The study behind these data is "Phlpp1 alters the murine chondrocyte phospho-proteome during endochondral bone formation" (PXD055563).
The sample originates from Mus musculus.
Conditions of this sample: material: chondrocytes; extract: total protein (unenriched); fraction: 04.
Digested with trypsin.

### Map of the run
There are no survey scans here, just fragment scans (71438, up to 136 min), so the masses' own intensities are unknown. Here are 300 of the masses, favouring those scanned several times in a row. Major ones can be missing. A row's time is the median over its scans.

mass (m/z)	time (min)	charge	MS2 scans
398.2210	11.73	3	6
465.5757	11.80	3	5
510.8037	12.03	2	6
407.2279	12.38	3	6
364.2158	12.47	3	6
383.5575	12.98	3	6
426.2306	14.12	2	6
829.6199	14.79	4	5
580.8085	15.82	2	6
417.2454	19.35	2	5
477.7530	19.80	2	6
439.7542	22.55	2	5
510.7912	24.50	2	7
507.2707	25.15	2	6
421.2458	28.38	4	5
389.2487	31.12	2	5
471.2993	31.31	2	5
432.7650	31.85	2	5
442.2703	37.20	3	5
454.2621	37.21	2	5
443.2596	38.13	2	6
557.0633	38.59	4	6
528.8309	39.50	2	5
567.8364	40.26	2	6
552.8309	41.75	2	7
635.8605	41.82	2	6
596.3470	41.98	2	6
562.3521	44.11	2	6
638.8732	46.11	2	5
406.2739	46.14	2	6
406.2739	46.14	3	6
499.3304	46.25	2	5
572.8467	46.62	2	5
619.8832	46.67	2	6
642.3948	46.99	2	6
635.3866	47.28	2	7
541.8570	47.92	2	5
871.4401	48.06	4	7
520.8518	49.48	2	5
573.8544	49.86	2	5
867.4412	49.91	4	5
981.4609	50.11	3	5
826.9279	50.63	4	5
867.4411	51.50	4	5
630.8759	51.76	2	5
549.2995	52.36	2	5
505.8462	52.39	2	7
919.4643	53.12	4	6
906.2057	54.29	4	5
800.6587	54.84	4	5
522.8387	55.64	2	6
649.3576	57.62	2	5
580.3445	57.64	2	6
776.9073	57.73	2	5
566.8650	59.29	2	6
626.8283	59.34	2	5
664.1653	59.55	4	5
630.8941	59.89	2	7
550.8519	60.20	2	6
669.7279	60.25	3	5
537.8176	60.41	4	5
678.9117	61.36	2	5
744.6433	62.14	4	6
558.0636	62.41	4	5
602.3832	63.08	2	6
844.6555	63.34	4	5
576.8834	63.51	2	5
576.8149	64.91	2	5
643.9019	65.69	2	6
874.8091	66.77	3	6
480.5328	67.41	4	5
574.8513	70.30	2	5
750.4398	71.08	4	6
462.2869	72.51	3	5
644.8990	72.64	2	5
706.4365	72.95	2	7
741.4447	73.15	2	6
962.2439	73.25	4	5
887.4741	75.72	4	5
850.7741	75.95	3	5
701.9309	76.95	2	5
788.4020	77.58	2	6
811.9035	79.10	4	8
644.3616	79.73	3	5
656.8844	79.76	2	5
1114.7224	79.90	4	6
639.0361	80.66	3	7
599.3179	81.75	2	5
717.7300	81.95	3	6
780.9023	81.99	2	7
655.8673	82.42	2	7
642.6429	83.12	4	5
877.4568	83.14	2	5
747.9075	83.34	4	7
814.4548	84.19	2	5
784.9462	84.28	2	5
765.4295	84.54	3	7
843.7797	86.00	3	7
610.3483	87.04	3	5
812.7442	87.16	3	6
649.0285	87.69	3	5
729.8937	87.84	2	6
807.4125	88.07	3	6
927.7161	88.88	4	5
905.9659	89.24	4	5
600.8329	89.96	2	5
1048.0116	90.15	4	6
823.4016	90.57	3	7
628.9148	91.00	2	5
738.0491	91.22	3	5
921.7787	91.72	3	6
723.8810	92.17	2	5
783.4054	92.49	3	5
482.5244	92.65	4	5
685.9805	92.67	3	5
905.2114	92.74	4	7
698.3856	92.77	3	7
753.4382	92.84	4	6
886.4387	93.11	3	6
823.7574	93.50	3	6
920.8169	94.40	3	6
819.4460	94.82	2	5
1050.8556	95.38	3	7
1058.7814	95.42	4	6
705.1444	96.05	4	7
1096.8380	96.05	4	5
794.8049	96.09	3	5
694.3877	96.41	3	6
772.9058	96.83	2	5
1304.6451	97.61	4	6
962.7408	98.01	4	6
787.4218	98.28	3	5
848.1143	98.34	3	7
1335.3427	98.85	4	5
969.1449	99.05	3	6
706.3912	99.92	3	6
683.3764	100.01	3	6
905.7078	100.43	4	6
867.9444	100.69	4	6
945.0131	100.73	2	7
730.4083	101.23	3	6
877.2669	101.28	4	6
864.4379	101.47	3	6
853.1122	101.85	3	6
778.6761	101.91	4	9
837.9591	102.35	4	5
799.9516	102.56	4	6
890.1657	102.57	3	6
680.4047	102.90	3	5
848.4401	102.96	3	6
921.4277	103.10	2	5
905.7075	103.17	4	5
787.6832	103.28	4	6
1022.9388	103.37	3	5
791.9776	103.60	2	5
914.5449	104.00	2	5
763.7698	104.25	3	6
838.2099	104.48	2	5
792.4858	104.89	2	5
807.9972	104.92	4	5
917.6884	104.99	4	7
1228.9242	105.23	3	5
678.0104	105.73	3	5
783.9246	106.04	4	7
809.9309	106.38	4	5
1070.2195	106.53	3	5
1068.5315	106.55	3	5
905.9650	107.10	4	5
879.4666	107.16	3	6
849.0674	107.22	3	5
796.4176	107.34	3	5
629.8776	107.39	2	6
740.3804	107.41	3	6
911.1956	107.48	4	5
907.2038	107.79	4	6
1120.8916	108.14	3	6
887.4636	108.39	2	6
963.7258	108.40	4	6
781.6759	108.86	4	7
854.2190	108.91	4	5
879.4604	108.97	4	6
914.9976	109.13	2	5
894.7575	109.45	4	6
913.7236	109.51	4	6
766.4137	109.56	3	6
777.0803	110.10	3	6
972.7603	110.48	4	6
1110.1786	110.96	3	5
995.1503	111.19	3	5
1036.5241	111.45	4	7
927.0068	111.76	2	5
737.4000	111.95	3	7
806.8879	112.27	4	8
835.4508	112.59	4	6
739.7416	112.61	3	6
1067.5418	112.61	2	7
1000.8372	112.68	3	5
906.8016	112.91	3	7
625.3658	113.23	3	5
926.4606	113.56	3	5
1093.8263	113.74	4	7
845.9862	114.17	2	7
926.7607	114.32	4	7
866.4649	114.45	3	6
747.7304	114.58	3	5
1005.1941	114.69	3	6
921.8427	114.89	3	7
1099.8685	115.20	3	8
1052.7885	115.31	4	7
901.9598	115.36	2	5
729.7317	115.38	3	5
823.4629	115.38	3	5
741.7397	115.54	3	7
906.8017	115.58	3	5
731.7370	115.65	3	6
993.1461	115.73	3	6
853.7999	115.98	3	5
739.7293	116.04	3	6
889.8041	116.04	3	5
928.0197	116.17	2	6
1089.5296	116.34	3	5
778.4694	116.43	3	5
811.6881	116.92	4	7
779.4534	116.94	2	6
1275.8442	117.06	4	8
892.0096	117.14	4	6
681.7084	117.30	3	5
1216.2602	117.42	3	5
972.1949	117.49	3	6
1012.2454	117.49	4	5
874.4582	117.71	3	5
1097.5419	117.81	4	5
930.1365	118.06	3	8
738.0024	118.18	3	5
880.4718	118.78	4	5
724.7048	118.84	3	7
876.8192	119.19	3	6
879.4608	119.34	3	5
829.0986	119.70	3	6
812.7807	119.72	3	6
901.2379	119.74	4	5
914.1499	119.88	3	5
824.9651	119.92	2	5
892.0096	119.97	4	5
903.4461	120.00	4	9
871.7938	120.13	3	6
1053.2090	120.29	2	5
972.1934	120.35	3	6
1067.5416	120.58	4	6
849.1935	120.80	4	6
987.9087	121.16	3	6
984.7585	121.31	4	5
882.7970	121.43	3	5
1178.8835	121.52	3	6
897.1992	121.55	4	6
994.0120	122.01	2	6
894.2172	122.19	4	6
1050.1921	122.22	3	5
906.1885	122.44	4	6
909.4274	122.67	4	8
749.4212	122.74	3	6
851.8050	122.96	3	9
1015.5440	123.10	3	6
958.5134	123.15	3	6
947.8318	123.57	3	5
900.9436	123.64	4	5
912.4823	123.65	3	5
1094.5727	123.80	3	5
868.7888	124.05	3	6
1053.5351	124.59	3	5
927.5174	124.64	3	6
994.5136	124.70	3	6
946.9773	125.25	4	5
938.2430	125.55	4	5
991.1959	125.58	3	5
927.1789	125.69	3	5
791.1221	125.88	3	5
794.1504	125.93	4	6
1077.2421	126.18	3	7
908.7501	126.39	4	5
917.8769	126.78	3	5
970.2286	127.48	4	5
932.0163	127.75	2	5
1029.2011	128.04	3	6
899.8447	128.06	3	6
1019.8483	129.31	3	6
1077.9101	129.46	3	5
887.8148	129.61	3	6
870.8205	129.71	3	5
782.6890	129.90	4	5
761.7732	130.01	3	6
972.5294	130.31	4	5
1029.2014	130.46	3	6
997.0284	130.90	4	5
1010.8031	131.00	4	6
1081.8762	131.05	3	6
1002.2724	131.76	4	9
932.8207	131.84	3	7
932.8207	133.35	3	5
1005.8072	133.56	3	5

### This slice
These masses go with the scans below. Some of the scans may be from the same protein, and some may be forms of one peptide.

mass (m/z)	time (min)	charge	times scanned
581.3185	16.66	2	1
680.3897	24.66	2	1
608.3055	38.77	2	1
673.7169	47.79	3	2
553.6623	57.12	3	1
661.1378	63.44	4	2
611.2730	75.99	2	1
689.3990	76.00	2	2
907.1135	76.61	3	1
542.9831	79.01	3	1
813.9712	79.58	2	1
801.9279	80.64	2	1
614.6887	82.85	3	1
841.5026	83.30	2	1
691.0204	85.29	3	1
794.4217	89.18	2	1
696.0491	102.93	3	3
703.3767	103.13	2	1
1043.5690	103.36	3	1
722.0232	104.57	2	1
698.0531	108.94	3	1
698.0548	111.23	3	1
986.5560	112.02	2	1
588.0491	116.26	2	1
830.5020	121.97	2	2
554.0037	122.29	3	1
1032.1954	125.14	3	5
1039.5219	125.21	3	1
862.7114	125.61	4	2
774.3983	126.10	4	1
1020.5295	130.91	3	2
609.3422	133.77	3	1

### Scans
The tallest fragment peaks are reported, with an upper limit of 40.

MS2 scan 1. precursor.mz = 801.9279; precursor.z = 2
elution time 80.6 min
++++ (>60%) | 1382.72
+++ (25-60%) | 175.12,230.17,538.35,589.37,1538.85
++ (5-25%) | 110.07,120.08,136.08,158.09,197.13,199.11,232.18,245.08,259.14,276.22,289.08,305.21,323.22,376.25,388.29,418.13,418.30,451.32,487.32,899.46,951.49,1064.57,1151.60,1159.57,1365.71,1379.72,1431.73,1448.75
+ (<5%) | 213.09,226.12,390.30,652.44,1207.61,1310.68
Peptide matches:
#1 (tmtpro)-M(ox)SFVNDLTVTR 0.99
Protein: Adipocyte plasma membrane-associated protein (Apmap, Q9D7N9)
Peaks accounted for:
m/z 175.12: y1
m/z 589.37: y5
m/z 1064.57: y9
m/z 1151.60: y10
m/z 899.46: b5
m/z 158.09: y1-NH3
m/z 259.14: y2-NH3
m/z 120.08: immonium F
m/z 305.21: tag ion

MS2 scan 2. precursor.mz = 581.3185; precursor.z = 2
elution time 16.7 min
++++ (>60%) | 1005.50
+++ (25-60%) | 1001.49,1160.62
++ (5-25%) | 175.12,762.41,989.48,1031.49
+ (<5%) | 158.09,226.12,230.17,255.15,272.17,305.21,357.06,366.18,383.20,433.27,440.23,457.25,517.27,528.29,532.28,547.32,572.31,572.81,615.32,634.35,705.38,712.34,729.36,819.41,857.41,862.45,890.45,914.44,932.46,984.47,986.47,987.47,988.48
Peptide matches:
#1 (tmtpro)-QNSAGPQR 0.85
#2 other 0.15
Protein: Disabled homolog 2-interacting protein (Dab2ip, Q3UHC7)
Peaks accounted for:
m/z 175.12: y1
m/z 457.25: y4
m/z 528.29: y5
m/z 615.32: y6
m/z 729.36: y7
m/z 433.27: b1
m/z 547.32: b2
m/z 634.35: b3
m/z 705.38: b4
m/z 762.41: b5
m/z 158.09: y1-NH3
m/z 383.20: y3-NH3
m/z 440.23: y4-NH3
m/z 712.34: y7-NH3
m/z 572.31: parent-H2O^2
m/z 572.81: parent-NH3^2
m/z 305.21: tag ion

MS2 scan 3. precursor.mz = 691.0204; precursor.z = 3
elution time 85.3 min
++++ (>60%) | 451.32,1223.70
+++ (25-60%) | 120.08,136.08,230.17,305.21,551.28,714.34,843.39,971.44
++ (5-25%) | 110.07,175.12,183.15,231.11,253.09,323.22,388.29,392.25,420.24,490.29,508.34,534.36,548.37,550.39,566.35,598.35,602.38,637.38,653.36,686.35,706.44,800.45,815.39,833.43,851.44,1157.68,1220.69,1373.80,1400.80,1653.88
Peptide matches:
#1 (tmtpro)-DMYEQFQNIM(ox)K(tmtpro) 0.99
Protein: Signal recognition particle subunit SRP54 (Srp54, P14576)
Peaks accounted for:
m/z 451.32: y1
m/z 598.35: y2
m/z 420.24: b1
m/z 551.28: b2
m/z 714.34: b3
m/z 843.39: b4
m/z 971.44: b5
m/z 534.36: y2-CH4SO
m/z 392.25: a1
m/z 686.35: a3
m/z 815.39: a4
m/z 120.08: immonium F
m/z 136.08: immonium Y
m/z 305.21: tag ion

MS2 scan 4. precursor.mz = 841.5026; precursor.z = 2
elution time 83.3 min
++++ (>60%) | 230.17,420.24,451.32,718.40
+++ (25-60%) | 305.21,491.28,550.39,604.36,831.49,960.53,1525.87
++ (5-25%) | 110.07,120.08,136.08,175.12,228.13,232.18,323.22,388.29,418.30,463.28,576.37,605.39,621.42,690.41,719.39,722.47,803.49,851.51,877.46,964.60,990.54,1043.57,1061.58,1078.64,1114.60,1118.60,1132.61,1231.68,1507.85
Peptide matches:
#1 (tmtpro)-DALNIETAVK(tmtpro) 0.99
Protein: Annexin A2 (Anxa2, P07356)
Peaks accounted for:
m/z 451.32: y1
m/z 550.39: y2
m/z 621.42: y3
m/z 722.47: y4
m/z 851.51: y5
m/z 964.60: y6
m/z 1078.64: y7
m/z 420.24: b1
m/z 491.28: b2
m/z 604.36: b3
m/z 718.40: b4
m/z 831.49: b5
m/z 960.53: b6
m/z 1061.58: b7
m/z 1132.61: b8
m/z 1231.68: b9
m/z 1043.57: b7-H2O
m/z 1114.60: b8-H2O
m/z 463.28: a2
m/z 576.37: a3
m/z 690.41: a4
m/z 803.49: a5
m/z 228.13: int. LN
m/z 305.21: tag ion

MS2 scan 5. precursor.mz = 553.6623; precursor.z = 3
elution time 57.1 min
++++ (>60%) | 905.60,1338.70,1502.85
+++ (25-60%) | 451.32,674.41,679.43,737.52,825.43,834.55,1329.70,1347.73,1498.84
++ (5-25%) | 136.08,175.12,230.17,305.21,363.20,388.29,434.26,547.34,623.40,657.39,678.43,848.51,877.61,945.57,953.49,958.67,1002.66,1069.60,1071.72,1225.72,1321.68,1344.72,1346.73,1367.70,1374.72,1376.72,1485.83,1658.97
Peptide matches:
#1 (tmtpro)-ELYDAGVK(tmtpro)R 0.99
Protein: Annexin A2 (Anxa2, P07356)
Peaks accounted for:
m/z 175.12: y1
m/z 834.55: y5
m/z 1225.72: y8
m/z 434.26: b1
m/z 547.34: b2
m/z 825.43: b4
m/z 953.49: b6
m/z 1658.97: parent
m/z 136.08: immonium Y
m/z 305.21: tag ion

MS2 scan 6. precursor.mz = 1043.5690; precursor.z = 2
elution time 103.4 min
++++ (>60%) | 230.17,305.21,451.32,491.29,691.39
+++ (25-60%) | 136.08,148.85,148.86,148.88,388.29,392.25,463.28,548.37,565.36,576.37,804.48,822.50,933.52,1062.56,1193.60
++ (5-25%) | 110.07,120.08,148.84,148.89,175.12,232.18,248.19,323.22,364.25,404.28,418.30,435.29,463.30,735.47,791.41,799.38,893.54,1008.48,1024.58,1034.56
Peptide matches:
#1 (tmtpro)-SAIDLEEMASGLNK(tmtpro) 0.99
Protein: Signal recognition particle subunit SRP54 (Srp54, P14576)
Peaks accounted for:
m/z 451.32: y1
m/z 565.36: y2
m/z 735.47: y4
m/z 822.50: y5
m/z 893.54: y6
m/z 1024.58: y7
m/z 392.25: b1
m/z 463.28: b2
m/z 576.37: b3
m/z 691.39: b4
m/z 804.48: b5
m/z 933.52: b6
m/z 1062.56: b7
m/z 1193.60: b8
m/z 364.25: a1
m/z 435.29: a2
m/z 548.37: a3
m/z 1034.56: parent-H2O^2
m/z 305.21: tag ion

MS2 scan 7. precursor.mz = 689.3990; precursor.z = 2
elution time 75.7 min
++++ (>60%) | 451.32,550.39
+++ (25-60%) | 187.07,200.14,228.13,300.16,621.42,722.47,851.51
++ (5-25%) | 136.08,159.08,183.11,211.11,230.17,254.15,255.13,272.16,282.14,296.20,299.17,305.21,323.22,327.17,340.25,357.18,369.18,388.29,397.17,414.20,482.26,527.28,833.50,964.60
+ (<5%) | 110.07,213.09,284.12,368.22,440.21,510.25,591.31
Against scan 4, this peptide measures about 304.21 Da lighter. The peaks in common include scan 4's y1, y2, y3, y4, y5 and y6. Moved by the same mass: that scan's b2 to 187.07, b3 to 300.16, b4 to 414.20, b5 to 527.28.
Peptide matches:
#1 DALNIETAVK(tmtpro) 0.99
Protein: Annexin A2 (Anxa2, P07356)
Peaks accounted for:
m/z 451.32: y1
m/z 550.39: y2
m/z 621.42: y3
m/z 722.47: y4
m/z 851.51: y5
m/z 964.60: y6
m/z 187.07: b2
m/z 300.16: b3
m/z 414.20: b4
m/z 527.28: b5
m/z 833.50: y5-H2O
m/z 282.14: b3-H2O
m/z 397.17: b4-NH3
m/z 510.25: b5-NH3
m/z 159.08: a2
m/z 272.16: a3
m/z 200.14: int. LN-CO
m/z 228.13: int. LN
m/z 299.17: int. ALN
m/z 357.18: int. NIE
m/z 305.21: tag ion

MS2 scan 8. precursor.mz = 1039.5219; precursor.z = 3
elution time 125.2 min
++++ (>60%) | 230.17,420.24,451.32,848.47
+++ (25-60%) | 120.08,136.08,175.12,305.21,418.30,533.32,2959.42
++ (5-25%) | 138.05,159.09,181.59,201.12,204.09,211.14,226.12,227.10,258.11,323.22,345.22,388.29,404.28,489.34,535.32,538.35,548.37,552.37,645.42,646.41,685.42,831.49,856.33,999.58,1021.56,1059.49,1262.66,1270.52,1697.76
Peptide matches:
#1 (tmtpro)-DLLSDWLDSTGGSEVTDNSIFSK(tmtpro) plus a sodium ion in place of a proton (+21.982 Da), site not determined 0.40
#2 other 0.60
Protein: Cysteine--tRNA ligase, cytoplasmic (Cars1, Q9ER72), if the peptide is right
Peaks accounted for:
m/z 451.32: y1
m/z 538.35: y2
m/z 685.42: y3
m/z 999.58: y6
m/z 420.24: b1
m/z 533.32: b2
m/z 646.41: b3
m/z 848.47: b5
m/z 1262.66: b8
m/z 201.12: int. LS
m/z 120.08: immonium F
m/z 159.09: immonium W
m/z 305.21: tag ion

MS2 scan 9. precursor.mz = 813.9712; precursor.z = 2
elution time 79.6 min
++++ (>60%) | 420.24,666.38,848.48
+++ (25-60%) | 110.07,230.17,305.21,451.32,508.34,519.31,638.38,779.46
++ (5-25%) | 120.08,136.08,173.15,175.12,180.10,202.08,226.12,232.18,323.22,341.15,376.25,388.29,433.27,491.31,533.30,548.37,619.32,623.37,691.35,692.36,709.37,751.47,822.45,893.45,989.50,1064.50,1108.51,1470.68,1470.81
Peptide matches:
#1 (tmtpro)-DVFIPQDGK(tmtpro) 0.99
Protein: Cysteine--tRNA ligase, cytoplasmic (Cars1, Q9ER72)
Peaks accounted for:
m/z 451.32: y1
m/z 508.34: y2
m/z 623.37: y3
m/z 848.48: y5
m/z 420.24: b1
m/z 519.31: b2
m/z 666.38: b3
m/z 779.46: b4
m/z 491.31: a2
m/z 638.38: a3
m/z 751.47: a4
m/z 226.12: int. PQ
m/z 341.15: int. PQD
m/z 120.08: immonium F
m/z 305.21: tag ion

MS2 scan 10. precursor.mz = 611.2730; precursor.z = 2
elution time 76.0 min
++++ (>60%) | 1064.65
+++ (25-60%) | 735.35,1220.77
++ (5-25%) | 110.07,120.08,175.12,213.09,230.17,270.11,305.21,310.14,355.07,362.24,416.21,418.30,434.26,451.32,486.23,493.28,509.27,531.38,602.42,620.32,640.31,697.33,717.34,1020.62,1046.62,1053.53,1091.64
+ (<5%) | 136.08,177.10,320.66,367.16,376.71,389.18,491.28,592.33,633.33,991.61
Peptide matches:
#1 (tmtpro)-GMM(ox)GFNNM 0.55
#2 (tmtpro)-GM(ox)MGFNNM 0.35
Protein: Signal recognition particle subunit SRP54 (Srp54, P14576)
Fragments explained for the leading candidate:
m/z 362.24: b1
m/z 493.28: b2
m/z 640.31: b3
m/z 697.33: b4
m/z 633.33: b4-CH4SO
m/z 120.08: immonium F
m/z 305.21: tag ion

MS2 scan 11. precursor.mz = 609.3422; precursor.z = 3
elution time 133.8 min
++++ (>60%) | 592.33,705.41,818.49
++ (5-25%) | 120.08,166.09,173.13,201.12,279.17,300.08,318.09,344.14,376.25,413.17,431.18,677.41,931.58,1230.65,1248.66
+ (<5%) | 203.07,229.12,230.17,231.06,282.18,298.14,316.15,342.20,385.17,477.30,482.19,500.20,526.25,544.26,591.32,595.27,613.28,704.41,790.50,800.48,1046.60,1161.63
Peptide matches:
#1 (tmtpro)-ATDLLLDDSLVSLF 0.99
Protein: Peroxiredoxin-5, mitochondrial (Prdx5, P99029)
Peaks accounted for:
m/z 166.09: y1
m/z 279.17: y2
m/z 376.25: b1
m/z 477.30: b2
m/z 592.33: b3
m/z 705.41: b4
m/z 818.49: b5
m/z 931.58: b6
m/z 1046.60: b7
m/z 1161.63: b8
m/z 1248.66: b9
m/z 800.48: b5-H2O
m/z 1230.65: b9-H2O
m/z 677.41: a4
m/z 790.50: a5
m/z 173.13: int. SL-CO
m/z 201.12: int. SL
m/z 203.07: int. DS
m/z 229.12: int. DL
m/z 231.06: int. DD
m/z 298.14: int. DSL-H2O
m/z 300.08: int. DDS-H2O
m/z 316.15: int. DSL
m/z 318.09: int. DDS
m/z 342.20: int. DLL
m/z 344.14: int. LDD
m/z 431.18: int. LDDS
m/z 120.08: immonium F

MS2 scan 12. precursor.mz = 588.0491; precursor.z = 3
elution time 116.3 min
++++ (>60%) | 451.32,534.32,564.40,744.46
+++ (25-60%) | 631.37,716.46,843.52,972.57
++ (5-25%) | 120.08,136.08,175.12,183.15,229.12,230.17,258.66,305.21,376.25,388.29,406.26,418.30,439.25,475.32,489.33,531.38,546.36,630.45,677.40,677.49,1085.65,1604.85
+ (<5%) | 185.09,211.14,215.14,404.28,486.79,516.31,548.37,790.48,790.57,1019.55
Peptide matches:
#1 (tmtpro)-TQPIVEILLK(tmtpro) 0.98
Protein: Calcium-binding protein 39-like (Cab39l, Q9DB16)
Peaks accounted for:
m/z 451.32: y1
m/z 564.40: y2
m/z 677.49: y3
m/z 790.57: y4
m/z 406.26: b1
m/z 534.32: b2
m/z 631.37: b3
m/z 744.46: b4
m/z 843.52: b5
m/z 972.57: b6
m/z 1085.65: b7
m/z 516.31: b2-H2O
m/z 716.46: a4
m/z 183.15: int. PI-CO
m/z 211.14: int. PI
m/z 229.12: int. VE
m/z 439.25: int. PIVE
m/z 305.21: tag ion

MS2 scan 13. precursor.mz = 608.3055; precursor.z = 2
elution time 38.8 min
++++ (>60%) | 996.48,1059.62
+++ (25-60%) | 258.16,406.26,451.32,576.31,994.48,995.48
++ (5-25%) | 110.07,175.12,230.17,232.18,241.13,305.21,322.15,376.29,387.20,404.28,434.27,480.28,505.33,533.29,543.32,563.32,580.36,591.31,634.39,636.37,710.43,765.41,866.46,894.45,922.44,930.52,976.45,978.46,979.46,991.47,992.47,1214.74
Peptide matches:
#1 (tmtpro)-TVMEEM(ox)R 0.99
Protein: Cysteine--tRNA ligase, cytoplasmic (Cars1, Q9ER72)
Peaks accounted for:
m/z 175.12: y1
m/z 322.15: y2
m/z 406.26: b1
m/z 505.33: b2
m/z 636.37: b3
m/z 765.41: b4
m/z 894.45: b5
m/z 258.16: y2-CH4SO
m/z 387.20: y3-CH4SO
m/z 866.46: a5
m/z 576.31: parent-CH4SO^2
m/z 305.21: tag ion

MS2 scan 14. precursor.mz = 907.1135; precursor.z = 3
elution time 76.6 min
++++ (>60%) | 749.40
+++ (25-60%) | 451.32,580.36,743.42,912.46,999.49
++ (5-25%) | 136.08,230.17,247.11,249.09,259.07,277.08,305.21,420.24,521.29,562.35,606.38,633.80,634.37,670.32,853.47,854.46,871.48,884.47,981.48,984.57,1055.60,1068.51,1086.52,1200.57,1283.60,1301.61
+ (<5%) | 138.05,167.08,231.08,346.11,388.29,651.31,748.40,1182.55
Peptide matches:
#1 (tmtpro)-DTLDYSSNTM(ox)ESALQYEK(tmtpro) 0.99
Protein: Cysteine--tRNA ligase, cytoplasmic (Cars1, Q9ER72)
Peaks accounted for:
m/z 451.32: y1
m/z 580.36: y2
m/z 743.42: y3
m/z 871.48: y4
m/z 984.57: y5
m/z 1055.60: y6
m/z 420.24: b1
m/z 521.29: b2
m/z 634.37: b3
m/z 749.40: b4
m/z 912.46: b5
m/z 999.49: b6
m/z 1086.52: b7
m/z 1200.57: b8
m/z 1301.61: b9
m/z 562.35: y2-H2O
m/z 853.47: y4-H2O
m/z 854.46: y4-NH3
m/z 981.48: b6-H2O
m/z 1068.51: b7-H2O
m/z 1182.55: b8-H2O
m/z 1283.60: b9-H2O
m/z 606.38: a3
m/z 884.47: a5
m/z 231.08: int. TM(ox)-H2O
m/z 249.09: int. TM(ox)
m/z 259.07: int. M(ox)E-H2O
m/z 277.08: int. M(ox)E
m/z 136.08: immonium Y
m/z 305.21: tag ion

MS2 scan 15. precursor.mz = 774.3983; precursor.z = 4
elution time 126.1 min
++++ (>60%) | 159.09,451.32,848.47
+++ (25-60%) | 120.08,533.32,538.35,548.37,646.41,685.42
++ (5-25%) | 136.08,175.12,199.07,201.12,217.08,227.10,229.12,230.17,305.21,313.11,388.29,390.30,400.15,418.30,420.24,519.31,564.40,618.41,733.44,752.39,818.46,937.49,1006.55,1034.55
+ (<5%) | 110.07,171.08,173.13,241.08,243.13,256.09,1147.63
Peptide matches:
#1 (tmtpro)-DLLSDWLDSTGGSEVTDNSIFSK(tmtpro) 0.90
Protein: Cysteine--tRNA ligase, cytoplasmic (Cars1, Q9ER72)
Peaks accounted for:
m/z 451.32: y1
m/z 538.35: y2
m/z 685.42: y3
m/z 420.24: b1
m/z 533.32: b2
m/z 646.41: b3
m/z 733.44: b4
m/z 848.47: b5
m/z 1034.55: b6
m/z 1147.63: b7
m/z 618.41: a3
m/z 1006.55: a6
m/z 173.13: int. LS-CO
m/z 199.07: int. SE-H2O
m/z 201.12: int. LS
m/z 217.08: int. SE
m/z 229.12: int. LD
m/z 120.08: immonium F
m/z 159.09: immonium W
m/z 305.21: tag ion

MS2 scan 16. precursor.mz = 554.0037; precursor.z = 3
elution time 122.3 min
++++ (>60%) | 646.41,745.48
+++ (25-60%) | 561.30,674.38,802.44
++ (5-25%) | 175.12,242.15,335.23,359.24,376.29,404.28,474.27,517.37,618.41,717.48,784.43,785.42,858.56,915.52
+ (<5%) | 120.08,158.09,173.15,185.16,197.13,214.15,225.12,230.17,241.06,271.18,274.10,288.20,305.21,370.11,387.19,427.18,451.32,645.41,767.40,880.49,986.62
Peptide matches:
#1 (tmtpro)-VLEVLQLSDALR 0.99
Protein: Cysteine--tRNA ligase, cytoplasmic (Cars1, Q9ER72)
Peaks accounted for:
m/z 175.12: y1
m/z 288.20: y2
m/z 359.24: y3
m/z 474.27: y4
m/z 561.30: y5
m/z 674.38: y6
m/z 802.44: y7
m/z 915.52: y8
m/z 404.28: b1
m/z 517.37: b2
m/z 646.41: b3
m/z 745.48: b4
m/z 858.56: b5
m/z 986.62: b6
m/z 158.09: y1-NH3
m/z 271.18: y2-NH3
m/z 784.43: y7-H2O
m/z 785.42: y7-NH3
m/z 376.29: a1
m/z 618.41: a3
m/z 717.48: a4
m/z 214.15: int. LQ-CO
m/z 242.15: int. LQ
m/z 274.10: int. SDA
m/z 387.19: int. LSDA
m/z 305.21: tag ion

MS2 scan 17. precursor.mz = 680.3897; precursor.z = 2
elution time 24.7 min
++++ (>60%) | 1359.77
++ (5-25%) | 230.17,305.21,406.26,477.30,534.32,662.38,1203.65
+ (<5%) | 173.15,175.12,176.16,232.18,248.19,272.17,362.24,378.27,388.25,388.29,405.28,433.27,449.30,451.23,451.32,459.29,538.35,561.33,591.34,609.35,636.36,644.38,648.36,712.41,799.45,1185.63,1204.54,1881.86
Peptide matches:
#1 (tmtpro)-QQSSSSK(tmtpro) 0.90
Protein: Disabled homolog 2-interacting protein (Dab2ip, Q3UHC7)
Peaks accounted for:
m/z 451.32: y1
m/z 538.35: y2
m/z 712.41: y4
m/z 799.45: y5
m/z 433.27: b1
m/z 561.33: b2
m/z 648.36: b3
m/z 405.28: a1
m/z 1359.77: parent
m/z 305.21: tag ion

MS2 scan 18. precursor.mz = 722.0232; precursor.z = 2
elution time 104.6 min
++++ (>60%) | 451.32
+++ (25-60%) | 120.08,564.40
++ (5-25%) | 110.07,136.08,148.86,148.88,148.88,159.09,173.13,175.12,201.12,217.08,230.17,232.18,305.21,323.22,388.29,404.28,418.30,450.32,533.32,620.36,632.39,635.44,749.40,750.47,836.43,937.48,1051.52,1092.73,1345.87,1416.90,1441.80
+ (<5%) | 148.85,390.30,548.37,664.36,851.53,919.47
Peptide matches: no peptide assigned

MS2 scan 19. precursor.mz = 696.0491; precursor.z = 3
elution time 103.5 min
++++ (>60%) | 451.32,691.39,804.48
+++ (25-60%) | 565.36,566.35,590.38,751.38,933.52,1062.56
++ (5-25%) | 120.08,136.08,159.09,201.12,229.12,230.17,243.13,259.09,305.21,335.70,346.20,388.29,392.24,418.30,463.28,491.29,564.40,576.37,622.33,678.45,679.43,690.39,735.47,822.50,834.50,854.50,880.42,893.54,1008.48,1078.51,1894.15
The same neutral mass as scan 6, in a different charge state and at about the same time. The peaks in common include scan 6's b5, b6, b7, y1, y2, y4, y5 and y6.
Peptide matches:
#1 (tmtpro)-SAIDLEEMASGLNK(tmtpro) 0.99
Protein: Signal recognition particle subunit SRP54 (Srp54, P14576)
Peaks accounted for:
m/z 451.32: y1
m/z 565.36: y2
m/z 678.45: y3
m/z 735.47: y4
m/z 822.50: y5
m/z 893.54: y6
m/z 463.28: b2
m/z 576.37: b3
m/z 691.39: b4
m/z 804.48: b5
m/z 933.52: b6
m/z 1062.56: b7
m/z 201.12: int. ID-CO
m/z 229.12: int. ID
m/z 243.13: int. LE
m/z 259.09: int. EE
m/z 305.21: tag ion

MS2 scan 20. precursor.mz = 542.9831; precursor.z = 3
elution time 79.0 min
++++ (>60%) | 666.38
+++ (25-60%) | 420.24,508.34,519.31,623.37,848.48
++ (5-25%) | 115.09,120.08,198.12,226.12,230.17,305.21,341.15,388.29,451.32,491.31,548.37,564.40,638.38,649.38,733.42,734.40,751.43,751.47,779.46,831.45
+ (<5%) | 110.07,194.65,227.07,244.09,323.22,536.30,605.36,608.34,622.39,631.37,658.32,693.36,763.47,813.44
The same neutral mass as scan 9, at another charge. The peaks in common include scan 9's b1, b2, b3, b4, y1, y2, y3 and y5.
Peptide matches:
#1 (tmtpro)-DVFIPQDGK(tmtpro) 0.99
Protein: Cysteine--tRNA ligase, cytoplasmic (Cars1, Q9ER72)
Peaks accounted for:
m/z 451.32: y1
m/z 508.34: y2
m/z 623.37: y3
m/z 751.43: y4
m/z 848.48: y5
m/z 420.24: b1
m/z 519.31: b2
m/z 666.38: b3
m/z 779.46: b4
m/z 605.36: y3-H2O
m/z 733.42: y4-H2O
m/z 734.40: y4-NH3
m/z 831.45: y5-NH3
m/z 491.31: a2
m/z 638.38: a3
m/z 751.47: a4
m/z 198.12: int. PQ-CO
m/z 226.12: int. PQ
m/z 244.09: int. QD
m/z 341.15: int. PQD
m/z 120.08: immonium F
m/z 305.21: tag ion

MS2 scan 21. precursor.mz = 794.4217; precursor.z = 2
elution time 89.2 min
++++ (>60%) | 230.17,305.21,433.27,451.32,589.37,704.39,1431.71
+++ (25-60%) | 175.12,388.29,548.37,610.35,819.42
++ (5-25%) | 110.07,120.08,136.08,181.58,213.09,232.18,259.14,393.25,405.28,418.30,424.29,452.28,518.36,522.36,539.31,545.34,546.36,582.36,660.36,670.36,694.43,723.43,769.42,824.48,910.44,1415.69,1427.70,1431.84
Peptide matches:
#1 (tmtpro)-MSFVN(deam)DLTVTR 0.99
Protein: Adipocyte plasma membrane-associated protein (Apmap, Q9D7N9)
Peaks accounted for:
m/z 175.12: y1
m/z 589.37: y5
m/z 704.39: y6
m/z 819.42: y7
m/z 670.36: b3
m/z 769.42: b4
m/z 259.14: y2-NH3
m/z 120.08: immonium F
m/z 305.21: tag ion

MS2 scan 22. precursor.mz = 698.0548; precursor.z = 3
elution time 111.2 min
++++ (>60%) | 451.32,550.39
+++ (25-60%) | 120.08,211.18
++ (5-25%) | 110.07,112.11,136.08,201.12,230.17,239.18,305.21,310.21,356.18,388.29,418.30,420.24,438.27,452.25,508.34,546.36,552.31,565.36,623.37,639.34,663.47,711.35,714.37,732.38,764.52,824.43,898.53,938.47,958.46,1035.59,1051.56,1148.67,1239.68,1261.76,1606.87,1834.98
Peptide matches:
#1 (tmtpro)-M(ox)MQINLTGFLN(deam)GK(tmtpro) 0.95
Protein: Serine/arginine repetitive matrix protein 1 (Srrm1, Q52KI8)
Peaks accounted for:
m/z 451.32: y1
m/z 508.34: y2
m/z 623.37: y3
m/z 452.25: b1
m/z 711.35: b3
m/z 824.43: b4
m/z 938.47: b5
m/z 1051.56: b6
m/z 120.08: immonium F
m/z 305.21: tag ion

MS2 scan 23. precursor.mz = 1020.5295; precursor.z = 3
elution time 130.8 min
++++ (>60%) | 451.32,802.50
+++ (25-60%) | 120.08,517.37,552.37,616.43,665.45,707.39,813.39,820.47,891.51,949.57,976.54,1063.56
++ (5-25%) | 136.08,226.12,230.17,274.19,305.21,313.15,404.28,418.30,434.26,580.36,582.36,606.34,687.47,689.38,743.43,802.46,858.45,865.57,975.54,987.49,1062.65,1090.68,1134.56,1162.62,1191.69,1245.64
Peptide matches:
#1 (tmtpro)-VLVADFLEQNYDTIFEDYEK(tmtpro) 0.99
Protein: Calcium-binding protein 39-like (Cab39l, Q9DB16)
Peaks accounted for:
m/z 451.32: y1
m/z 580.36: y2
m/z 743.43: y3
m/z 858.45: y4
m/z 987.49: y5
m/z 1134.56: y6
m/z 404.28: b1
m/z 517.37: b2
m/z 616.43: b3
m/z 687.47: b4
m/z 802.50: b5
m/z 949.57: b6
m/z 1062.65: b7
m/z 1191.69: b8
m/z 120.08: immonium F
m/z 136.08: immonium Y
m/z 305.21: tag ion

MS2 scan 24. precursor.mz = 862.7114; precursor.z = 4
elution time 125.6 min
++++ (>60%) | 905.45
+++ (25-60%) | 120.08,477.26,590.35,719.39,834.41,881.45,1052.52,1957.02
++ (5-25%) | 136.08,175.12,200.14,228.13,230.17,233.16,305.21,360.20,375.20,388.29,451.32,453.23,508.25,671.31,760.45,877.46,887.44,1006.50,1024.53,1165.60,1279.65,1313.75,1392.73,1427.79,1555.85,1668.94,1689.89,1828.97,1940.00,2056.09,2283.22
Peptide matches:
#1 (tmtpro)-GDLEN(deam)AFLNLVQC(cam)IQNK(tmtpro)PLYFADR 0.99
Protein: Annexin A2 (Anxa2, P07356)
Peaks accounted for:
m/z 175.12: y1
m/z 508.25: y4
m/z 671.31: y5
m/z 881.45: y7
m/z 1313.75: y8
m/z 1427.79: y9
m/z 1555.85: y10
m/z 1668.94: y11
m/z 1828.97: y12
m/z 1957.02: y13
m/z 2056.09: y14
m/z 2283.22: y16
m/z 477.26: b2
m/z 590.35: b3
m/z 719.39: b4
m/z 834.41: b5
m/z 905.45: b6
m/z 1052.52: b7
m/z 1165.60: b8
m/z 1279.65: b9
m/z 1392.73: b10
m/z 1940.00: y13-NH3
m/z 887.44: b6-H2O
m/z 877.46: a6
m/z 1024.53: a7
m/z 200.14: int. LN-CO
m/z 228.13: int. LN
m/z 375.20: int. FLN
m/z 120.08: immonium F
m/z 136.08: immonium Y
m/z 305.21: tag ion

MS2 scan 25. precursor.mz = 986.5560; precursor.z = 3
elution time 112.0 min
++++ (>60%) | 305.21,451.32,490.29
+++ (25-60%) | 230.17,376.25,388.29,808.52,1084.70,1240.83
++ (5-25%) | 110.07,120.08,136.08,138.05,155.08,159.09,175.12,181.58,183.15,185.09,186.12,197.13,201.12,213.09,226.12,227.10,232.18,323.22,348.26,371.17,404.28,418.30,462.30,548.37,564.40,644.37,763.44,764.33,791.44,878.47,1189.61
Peptide matches:
#1 (tmtpro)-ANPGFSM(ox)LDFLSDK(tmtpro)PFIK(tmtpro) with an M+2 precursor 0.99
Protein: Adipocyte plasma membrane-associated protein (Apmap, Q9D7N9)
Peaks accounted for:
m/z 451.32: y1
m/z 564.40: y2
m/z 808.52: y4
m/z 1240.83: y5
m/z 376.25: b1
m/z 490.29: b2
m/z 644.37: b4
m/z 791.44: b5
m/z 878.47: b6
m/z 1189.61: b9-CH4SO
m/z 348.26: a1
m/z 462.30: a2
m/z 763.44: a5
m/z 155.08: int. PG
m/z 201.12: int. LS
m/z 120.08: immonium F
m/z 305.21: tag ion

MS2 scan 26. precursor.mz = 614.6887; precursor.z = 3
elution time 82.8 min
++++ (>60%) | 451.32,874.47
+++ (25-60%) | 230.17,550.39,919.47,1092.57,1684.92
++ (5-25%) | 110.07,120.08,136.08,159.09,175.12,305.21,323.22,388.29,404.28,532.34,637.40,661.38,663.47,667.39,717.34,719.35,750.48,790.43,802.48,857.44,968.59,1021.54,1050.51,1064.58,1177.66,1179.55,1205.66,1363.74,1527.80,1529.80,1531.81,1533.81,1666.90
Peptide matches:
#1 (tmtpro)-RSPNDFALWK(tmtpro) 0.99
Protein: Cysteine--tRNA ligase, cytoplasmic (Cars1, Q9ER72)
Peaks accounted for:
m/z 451.32: y1
m/z 637.40: y2
m/z 750.48: y3
m/z 968.59: y5
m/z 874.47: b5
m/z 1021.54: b6
m/z 1092.57: b7
m/z 1205.66: b8
m/z 1363.74: y9-H2O
m/z 857.44: b5-NH3
m/z 1064.58: a7
m/z 1177.66: a8
m/z 120.08: immonium F
m/z 159.09: immonium W
m/z 305.21: tag ion

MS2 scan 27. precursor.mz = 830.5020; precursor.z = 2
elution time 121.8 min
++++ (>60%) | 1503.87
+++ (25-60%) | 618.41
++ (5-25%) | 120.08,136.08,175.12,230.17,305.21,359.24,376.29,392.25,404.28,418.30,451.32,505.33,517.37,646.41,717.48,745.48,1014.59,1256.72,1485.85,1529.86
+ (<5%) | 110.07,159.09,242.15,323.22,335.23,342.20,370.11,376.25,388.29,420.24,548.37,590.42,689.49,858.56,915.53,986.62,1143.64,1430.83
The same neutral mass as scan 16, at another charge. Recurring here: scan 16's b2, b3, b4, b5, b6, y1, y3 and y8.
Peptide matches:
#1 (tmtpro)-VLEVLQLSDALR 0.99
Protein: Cysteine--tRNA ligase, cytoplasmic (Cars1, Q9ER72)
Peaks accounted for:
m/z 175.12: y1
m/z 359.24: y3
m/z 915.53: y8
m/z 1014.59: y9
m/z 1143.64: y10
m/z 1256.72: y11
m/z 404.28: b1
m/z 517.37: b2
m/z 646.41: b3
m/z 745.48: b4
m/z 858.56: b5
m/z 986.62: b6
m/z 376.29: a1
m/z 618.41: a3
m/z 717.48: a4
m/z 342.20: int. LEV
m/z 305.21: tag ion

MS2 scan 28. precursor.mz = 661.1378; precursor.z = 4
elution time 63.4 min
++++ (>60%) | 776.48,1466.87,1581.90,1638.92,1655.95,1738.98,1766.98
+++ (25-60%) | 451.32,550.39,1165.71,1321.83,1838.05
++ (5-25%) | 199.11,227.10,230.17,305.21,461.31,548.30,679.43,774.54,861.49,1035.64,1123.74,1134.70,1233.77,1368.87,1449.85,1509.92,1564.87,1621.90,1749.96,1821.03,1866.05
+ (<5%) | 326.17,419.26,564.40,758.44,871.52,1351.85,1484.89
Peptide matches:
#1 (tmtpro)-RPLRPQVVTDDGQVPEVK(tmtpro) 0.99
Protein: Adipocyte plasma membrane-associated protein (Apmap, Q9D7N9)
Peaks accounted for:
m/z 451.32: y1
m/z 550.39: y2
m/z 679.43: y3
m/z 776.48: y4
m/z 461.31: b1
m/z 1351.85: b9
m/z 1466.87: b10
m/z 1581.90: b11
m/z 1638.92: b12
m/z 1766.98: b13
m/z 1866.05: b14
m/z 1035.64: b6-NH3
m/z 1134.70: b7-NH3
m/z 1233.77: b8-NH3
m/z 1449.85: b10-NH3
m/z 1564.87: b11-NH3
m/z 1621.90: b12-NH3
m/z 1749.96: b13-NH3
m/z 1738.98: a13
m/z 1838.05: a14
m/z 199.11: int. PE-CO
m/z 227.10: int. PE
m/z 326.17: int. VPE
m/z 305.21: tag ion

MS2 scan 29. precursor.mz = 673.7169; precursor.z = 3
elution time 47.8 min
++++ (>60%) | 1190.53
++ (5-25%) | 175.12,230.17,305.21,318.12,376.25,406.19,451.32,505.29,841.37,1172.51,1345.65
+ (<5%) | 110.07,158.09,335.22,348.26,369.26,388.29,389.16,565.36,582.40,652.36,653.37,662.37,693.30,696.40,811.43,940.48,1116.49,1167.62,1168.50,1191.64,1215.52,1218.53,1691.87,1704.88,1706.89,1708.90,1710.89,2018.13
Peptide matches:
#1 (tmtpro)-K(tmtpro)VENEDMNK(tmtpro) 0.90
Protein: Septin-2 (Septin2, P42208)
Peaks accounted for:
m/z 451.32: y1
m/z 565.36: y2
m/z 696.40: y3
m/z 811.43: y4
m/z 940.48: y5
m/z 369.26: b1^2
m/z 662.37: b6^2
m/z 653.37: b6-H2O^2
m/z 305.21: tag ion

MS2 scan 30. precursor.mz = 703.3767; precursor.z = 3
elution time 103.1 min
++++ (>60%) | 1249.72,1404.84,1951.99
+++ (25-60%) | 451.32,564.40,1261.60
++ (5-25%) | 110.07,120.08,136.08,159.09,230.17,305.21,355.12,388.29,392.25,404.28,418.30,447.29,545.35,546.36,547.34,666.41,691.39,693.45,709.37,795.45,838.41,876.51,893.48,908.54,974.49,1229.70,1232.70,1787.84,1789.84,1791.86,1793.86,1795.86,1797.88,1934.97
Peptide matches:
#1 (tmtpro)-SAIDLEEMASGLNK(tmtpro) and a sodium ion in place of a proton (+21.982 Da), position not fixed by the fragments 0.35
#2 other 0.65
Protein: Signal recognition particle subunit SRP54 (Srp54, P14576), if the peptide is right
Peaks accounted for:
m/z 451.32: y1
m/z 709.37: y10^2
m/z 392.25: b1
m/z 691.39: b4
m/z 876.51: y6-NH3
m/z 305.21: tag ion

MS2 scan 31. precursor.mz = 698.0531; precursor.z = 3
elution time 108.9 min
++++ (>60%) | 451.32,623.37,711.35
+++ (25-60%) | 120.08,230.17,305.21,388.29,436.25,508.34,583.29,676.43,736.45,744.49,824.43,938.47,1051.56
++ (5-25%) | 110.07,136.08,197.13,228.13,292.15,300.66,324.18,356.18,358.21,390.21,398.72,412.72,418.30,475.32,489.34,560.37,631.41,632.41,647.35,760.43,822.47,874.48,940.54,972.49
The same precursor as scan 22, but 2 min earlier. A modification may sit on another residue here, which would move the fragments between the two sites. Recurring here: that scan's b3, b4, b5, b6, y1, y2 and y3.
Peptide matches:
#1 (tmtpro)-MM(ox)QINLTGFLN(deam)GK(tmtpro) 0.95
Protein: Serine/arginine repetitive matrix protein 1 (Srrm1, Q52KI8)
Peaks accounted for:
m/z 451.32: y1
m/z 508.34: y2
m/z 623.37: y3
m/z 736.45: y4
m/z 940.54: y6
m/z 436.25: b1
m/z 583.29: b2
m/z 711.35: b3
m/z 824.43: b4
m/z 938.47: b5
m/z 1051.56: b6
m/z 647.35: b3-CH4SO
m/z 760.43: b4-CH4SO
m/z 874.48: b5-CH4SO
m/z 228.13: int. IN
m/z 120.08: immonium F
m/z 305.21: tag ion

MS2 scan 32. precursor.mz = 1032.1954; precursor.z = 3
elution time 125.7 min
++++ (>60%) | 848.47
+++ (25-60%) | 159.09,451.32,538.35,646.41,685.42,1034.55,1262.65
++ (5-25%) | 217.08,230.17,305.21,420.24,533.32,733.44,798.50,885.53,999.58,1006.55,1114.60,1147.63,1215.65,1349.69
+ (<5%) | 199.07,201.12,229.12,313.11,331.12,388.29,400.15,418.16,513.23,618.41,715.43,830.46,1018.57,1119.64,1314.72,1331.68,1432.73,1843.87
The same neutral mass as scan 15, at another charge and at about the same time. Recurring here: that scan's b3, b4, b5, b6, b7, y1, y2 and y3.
Peptide matches:
#1 (tmtpro)-DLLSDWLDSTGGSEVTDNSIFSK(tmtpro) 0.99
Protein: Cysteine--tRNA ligase, cytoplasmic (Cars1, Q9ER72)
Peaks accounted for:
m/z 451.32: y1
m/z 538.35: y2
m/z 685.42: y3
m/z 798.50: y4
m/z 885.53: y5
m/z 999.58: y6
m/z 1114.60: y7
m/z 1215.65: y8
m/z 1314.72: y9
m/z 420.24: b1
m/z 533.32: b2
m/z 646.41: b3
m/z 733.44: b4
m/z 848.47: b5
m/z 1034.55: b6
m/z 1147.63: b7
m/z 1262.65: b8
m/z 1349.69: b9
m/z 715.43: b4-H2O
m/z 830.46: b5-H2O
m/z 1331.68: b9-H2O
m/z 1432.73: b10-H2O
m/z 618.41: a3
m/z 1006.55: a6
m/z 1119.64: a7
m/z 199.07: int. SE-H2O
m/z 201.12: int. LS
m/z 217.08: int. SE
m/z 229.12: int. LD
m/z 313.11: int. TDN-H2O
m/z 331.12: int. TDN
m/z 418.16: int. TDNS
m/z 159.09: immonium W
m/z 305.21: tag ion

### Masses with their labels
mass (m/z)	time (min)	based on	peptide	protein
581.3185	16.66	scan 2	(tmtpro)-QNSAGPQR	Dab2ip
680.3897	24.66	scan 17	(tmtpro)-QQSSSSK(tmtpro)	Dab2ip
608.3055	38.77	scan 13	(tmtpro)-TVMEEM(ox)R	Cars1
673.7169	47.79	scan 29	(tmtpro)-K(tmtpro)VENEDMNK(tmtpro)	Septin2
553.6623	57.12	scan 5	(tmtpro)-ELYDAGVK(tmtpro)R	Anxa2
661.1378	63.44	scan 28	(tmtpro)-RPLRPQVVTDDGQVPEVK(tmtpro)	Apmap
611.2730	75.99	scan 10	(tmtpro)-GMM(ox)GFNNM (site uncertain)	Srp54
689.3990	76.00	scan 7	DALNIETAVK(tmtpro)	Anxa2
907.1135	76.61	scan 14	(tmtpro)-DTLDYSSNTM(ox)ESALQYEK(tmtpro)	Cars1
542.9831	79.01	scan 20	(tmtpro)-DVFIPQDGK(tmtpro)	Cars1
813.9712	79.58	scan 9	(tmtpro)-DVFIPQDGK(tmtpro)	Cars1
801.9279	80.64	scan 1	(tmtpro)-M(ox)SFVNDLTVTR	Apmap
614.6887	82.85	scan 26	(tmtpro)-RSPNDFALWK(tmtpro)	Cars1
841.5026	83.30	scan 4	(tmtpro)-DALNIETAVK(tmtpro)	Anxa2
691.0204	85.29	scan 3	(tmtpro)-DMYEQFQNIM(ox)K(tmtpro)	Srp54
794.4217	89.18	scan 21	(tmtpro)-MSFVN(deam)DLTVTR	Apmap
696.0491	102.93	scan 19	(tmtpro)-SAIDLEEMASGLNK(tmtpro)	Srp54
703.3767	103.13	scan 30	(tmtpro)-SAIDLEEMASGLNK(tmtpro) plus a sodium ion in place of a proton (+21.982 Da), site not determined (only a guess)	Srp54, if the peptide is right
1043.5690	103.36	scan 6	(tmtpro)-SAIDLEEMASGLNK(tmtpro)	Srp54
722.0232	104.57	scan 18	not assigned	-
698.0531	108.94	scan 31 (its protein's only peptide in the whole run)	(tmtpro)-MM(ox)QINLTGFLN(deam)GK(tmtpro)	Srrm1 (rests on one peptide)
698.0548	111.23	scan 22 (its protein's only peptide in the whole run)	(tmtpro)-M(ox)MQINLTGFLN(deam)GK(tmtpro)	Srrm1 (rests on one peptide)
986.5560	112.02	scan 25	(tmtpro)-ANPGFSM(ox)LDFLSDK(tmtpro)PFIK(tmtpro) with an M+2 precursor	Apmap
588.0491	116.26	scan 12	(tmtpro)-TQPIVEILLK(tmtpro)	Cab39l
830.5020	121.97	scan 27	(tmtpro)-VLEVLQLSDALR	Cars1
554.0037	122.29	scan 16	(tmtpro)-VLEVLQLSDALR	Cars1
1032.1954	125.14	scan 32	(tmtpro)-DLLSDWLDSTGGSEVTDNSIFSK(tmtpro)	Cars1
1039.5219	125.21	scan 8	(tmtpro)-DLLSDWLDSTGGSEVTDNSIFSK(tmtpro) + a sodium ion in place of a proton (+21.982 Da) (site open) (only a guess)	Cars1, if the peptide is right
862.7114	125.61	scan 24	(tmtpro)-GDLEN(deam)AFLNLVQC(cam)IQNK(tmtpro)PLYFADR	Anxa2
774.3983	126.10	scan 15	(tmtpro)-DLLSDWLDSTGGSEVTDNSIFSK(tmtpro)	Cars1
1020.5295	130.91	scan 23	(tmtpro)-VLVADFLEQNYDTIFEDYEK(tmtpro)	Cab39l
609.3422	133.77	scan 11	(tmtpro)-ATDLLLDDSLVSLF	Prdx5

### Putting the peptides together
- Scans 1, 21, 25 and 28: 3 peptides of Adipocyte plasma membrane-associated protein (Apmap, Q9D7N9). These scans cover residues 11-28, 196-206 and 324-341 of its 415 residues.
- Scans 2 and 17: 2 peptides of Disabled homolog 2-interacting protein (Dab2ip, Q3UHC7). These scans cover residues 908-915 and 969-975 of its 1189 residues.
- Scans 3, 6, 10 and 19: 3 peptides of Signal recognition particle subunit SRP54 (Srp54, P14576). These scans cover residues 58-71, 331-341 and 497-504 of its 504 residues. Scan 30 may belong here too.
- Scans 4, 5, 7 and 24: 3 peptides of Annexin A2 (Anxa2, P07356). These scans cover residues 38-47, 197-205 and 250-273 of its 339 residues.
- Scans 9, 13, 14, 15, 16, 20, 26, 27 and 32: 6 peptides of Cysteine--tRNA ligase, cytoplasmic (Cars1, Q9ER72). These scans cover residues 123-131, 275-297, 398-407, 523-540, 596-602 and 690-701 of its 831 residues. Scan 8 may belong here too.
- Scans 12 and 23: 2 peptides of Calcium-binding protein 39-like (Cab39l, Q9DB16). These scans cover residues 196-215 and 287-296 of its 337 residues.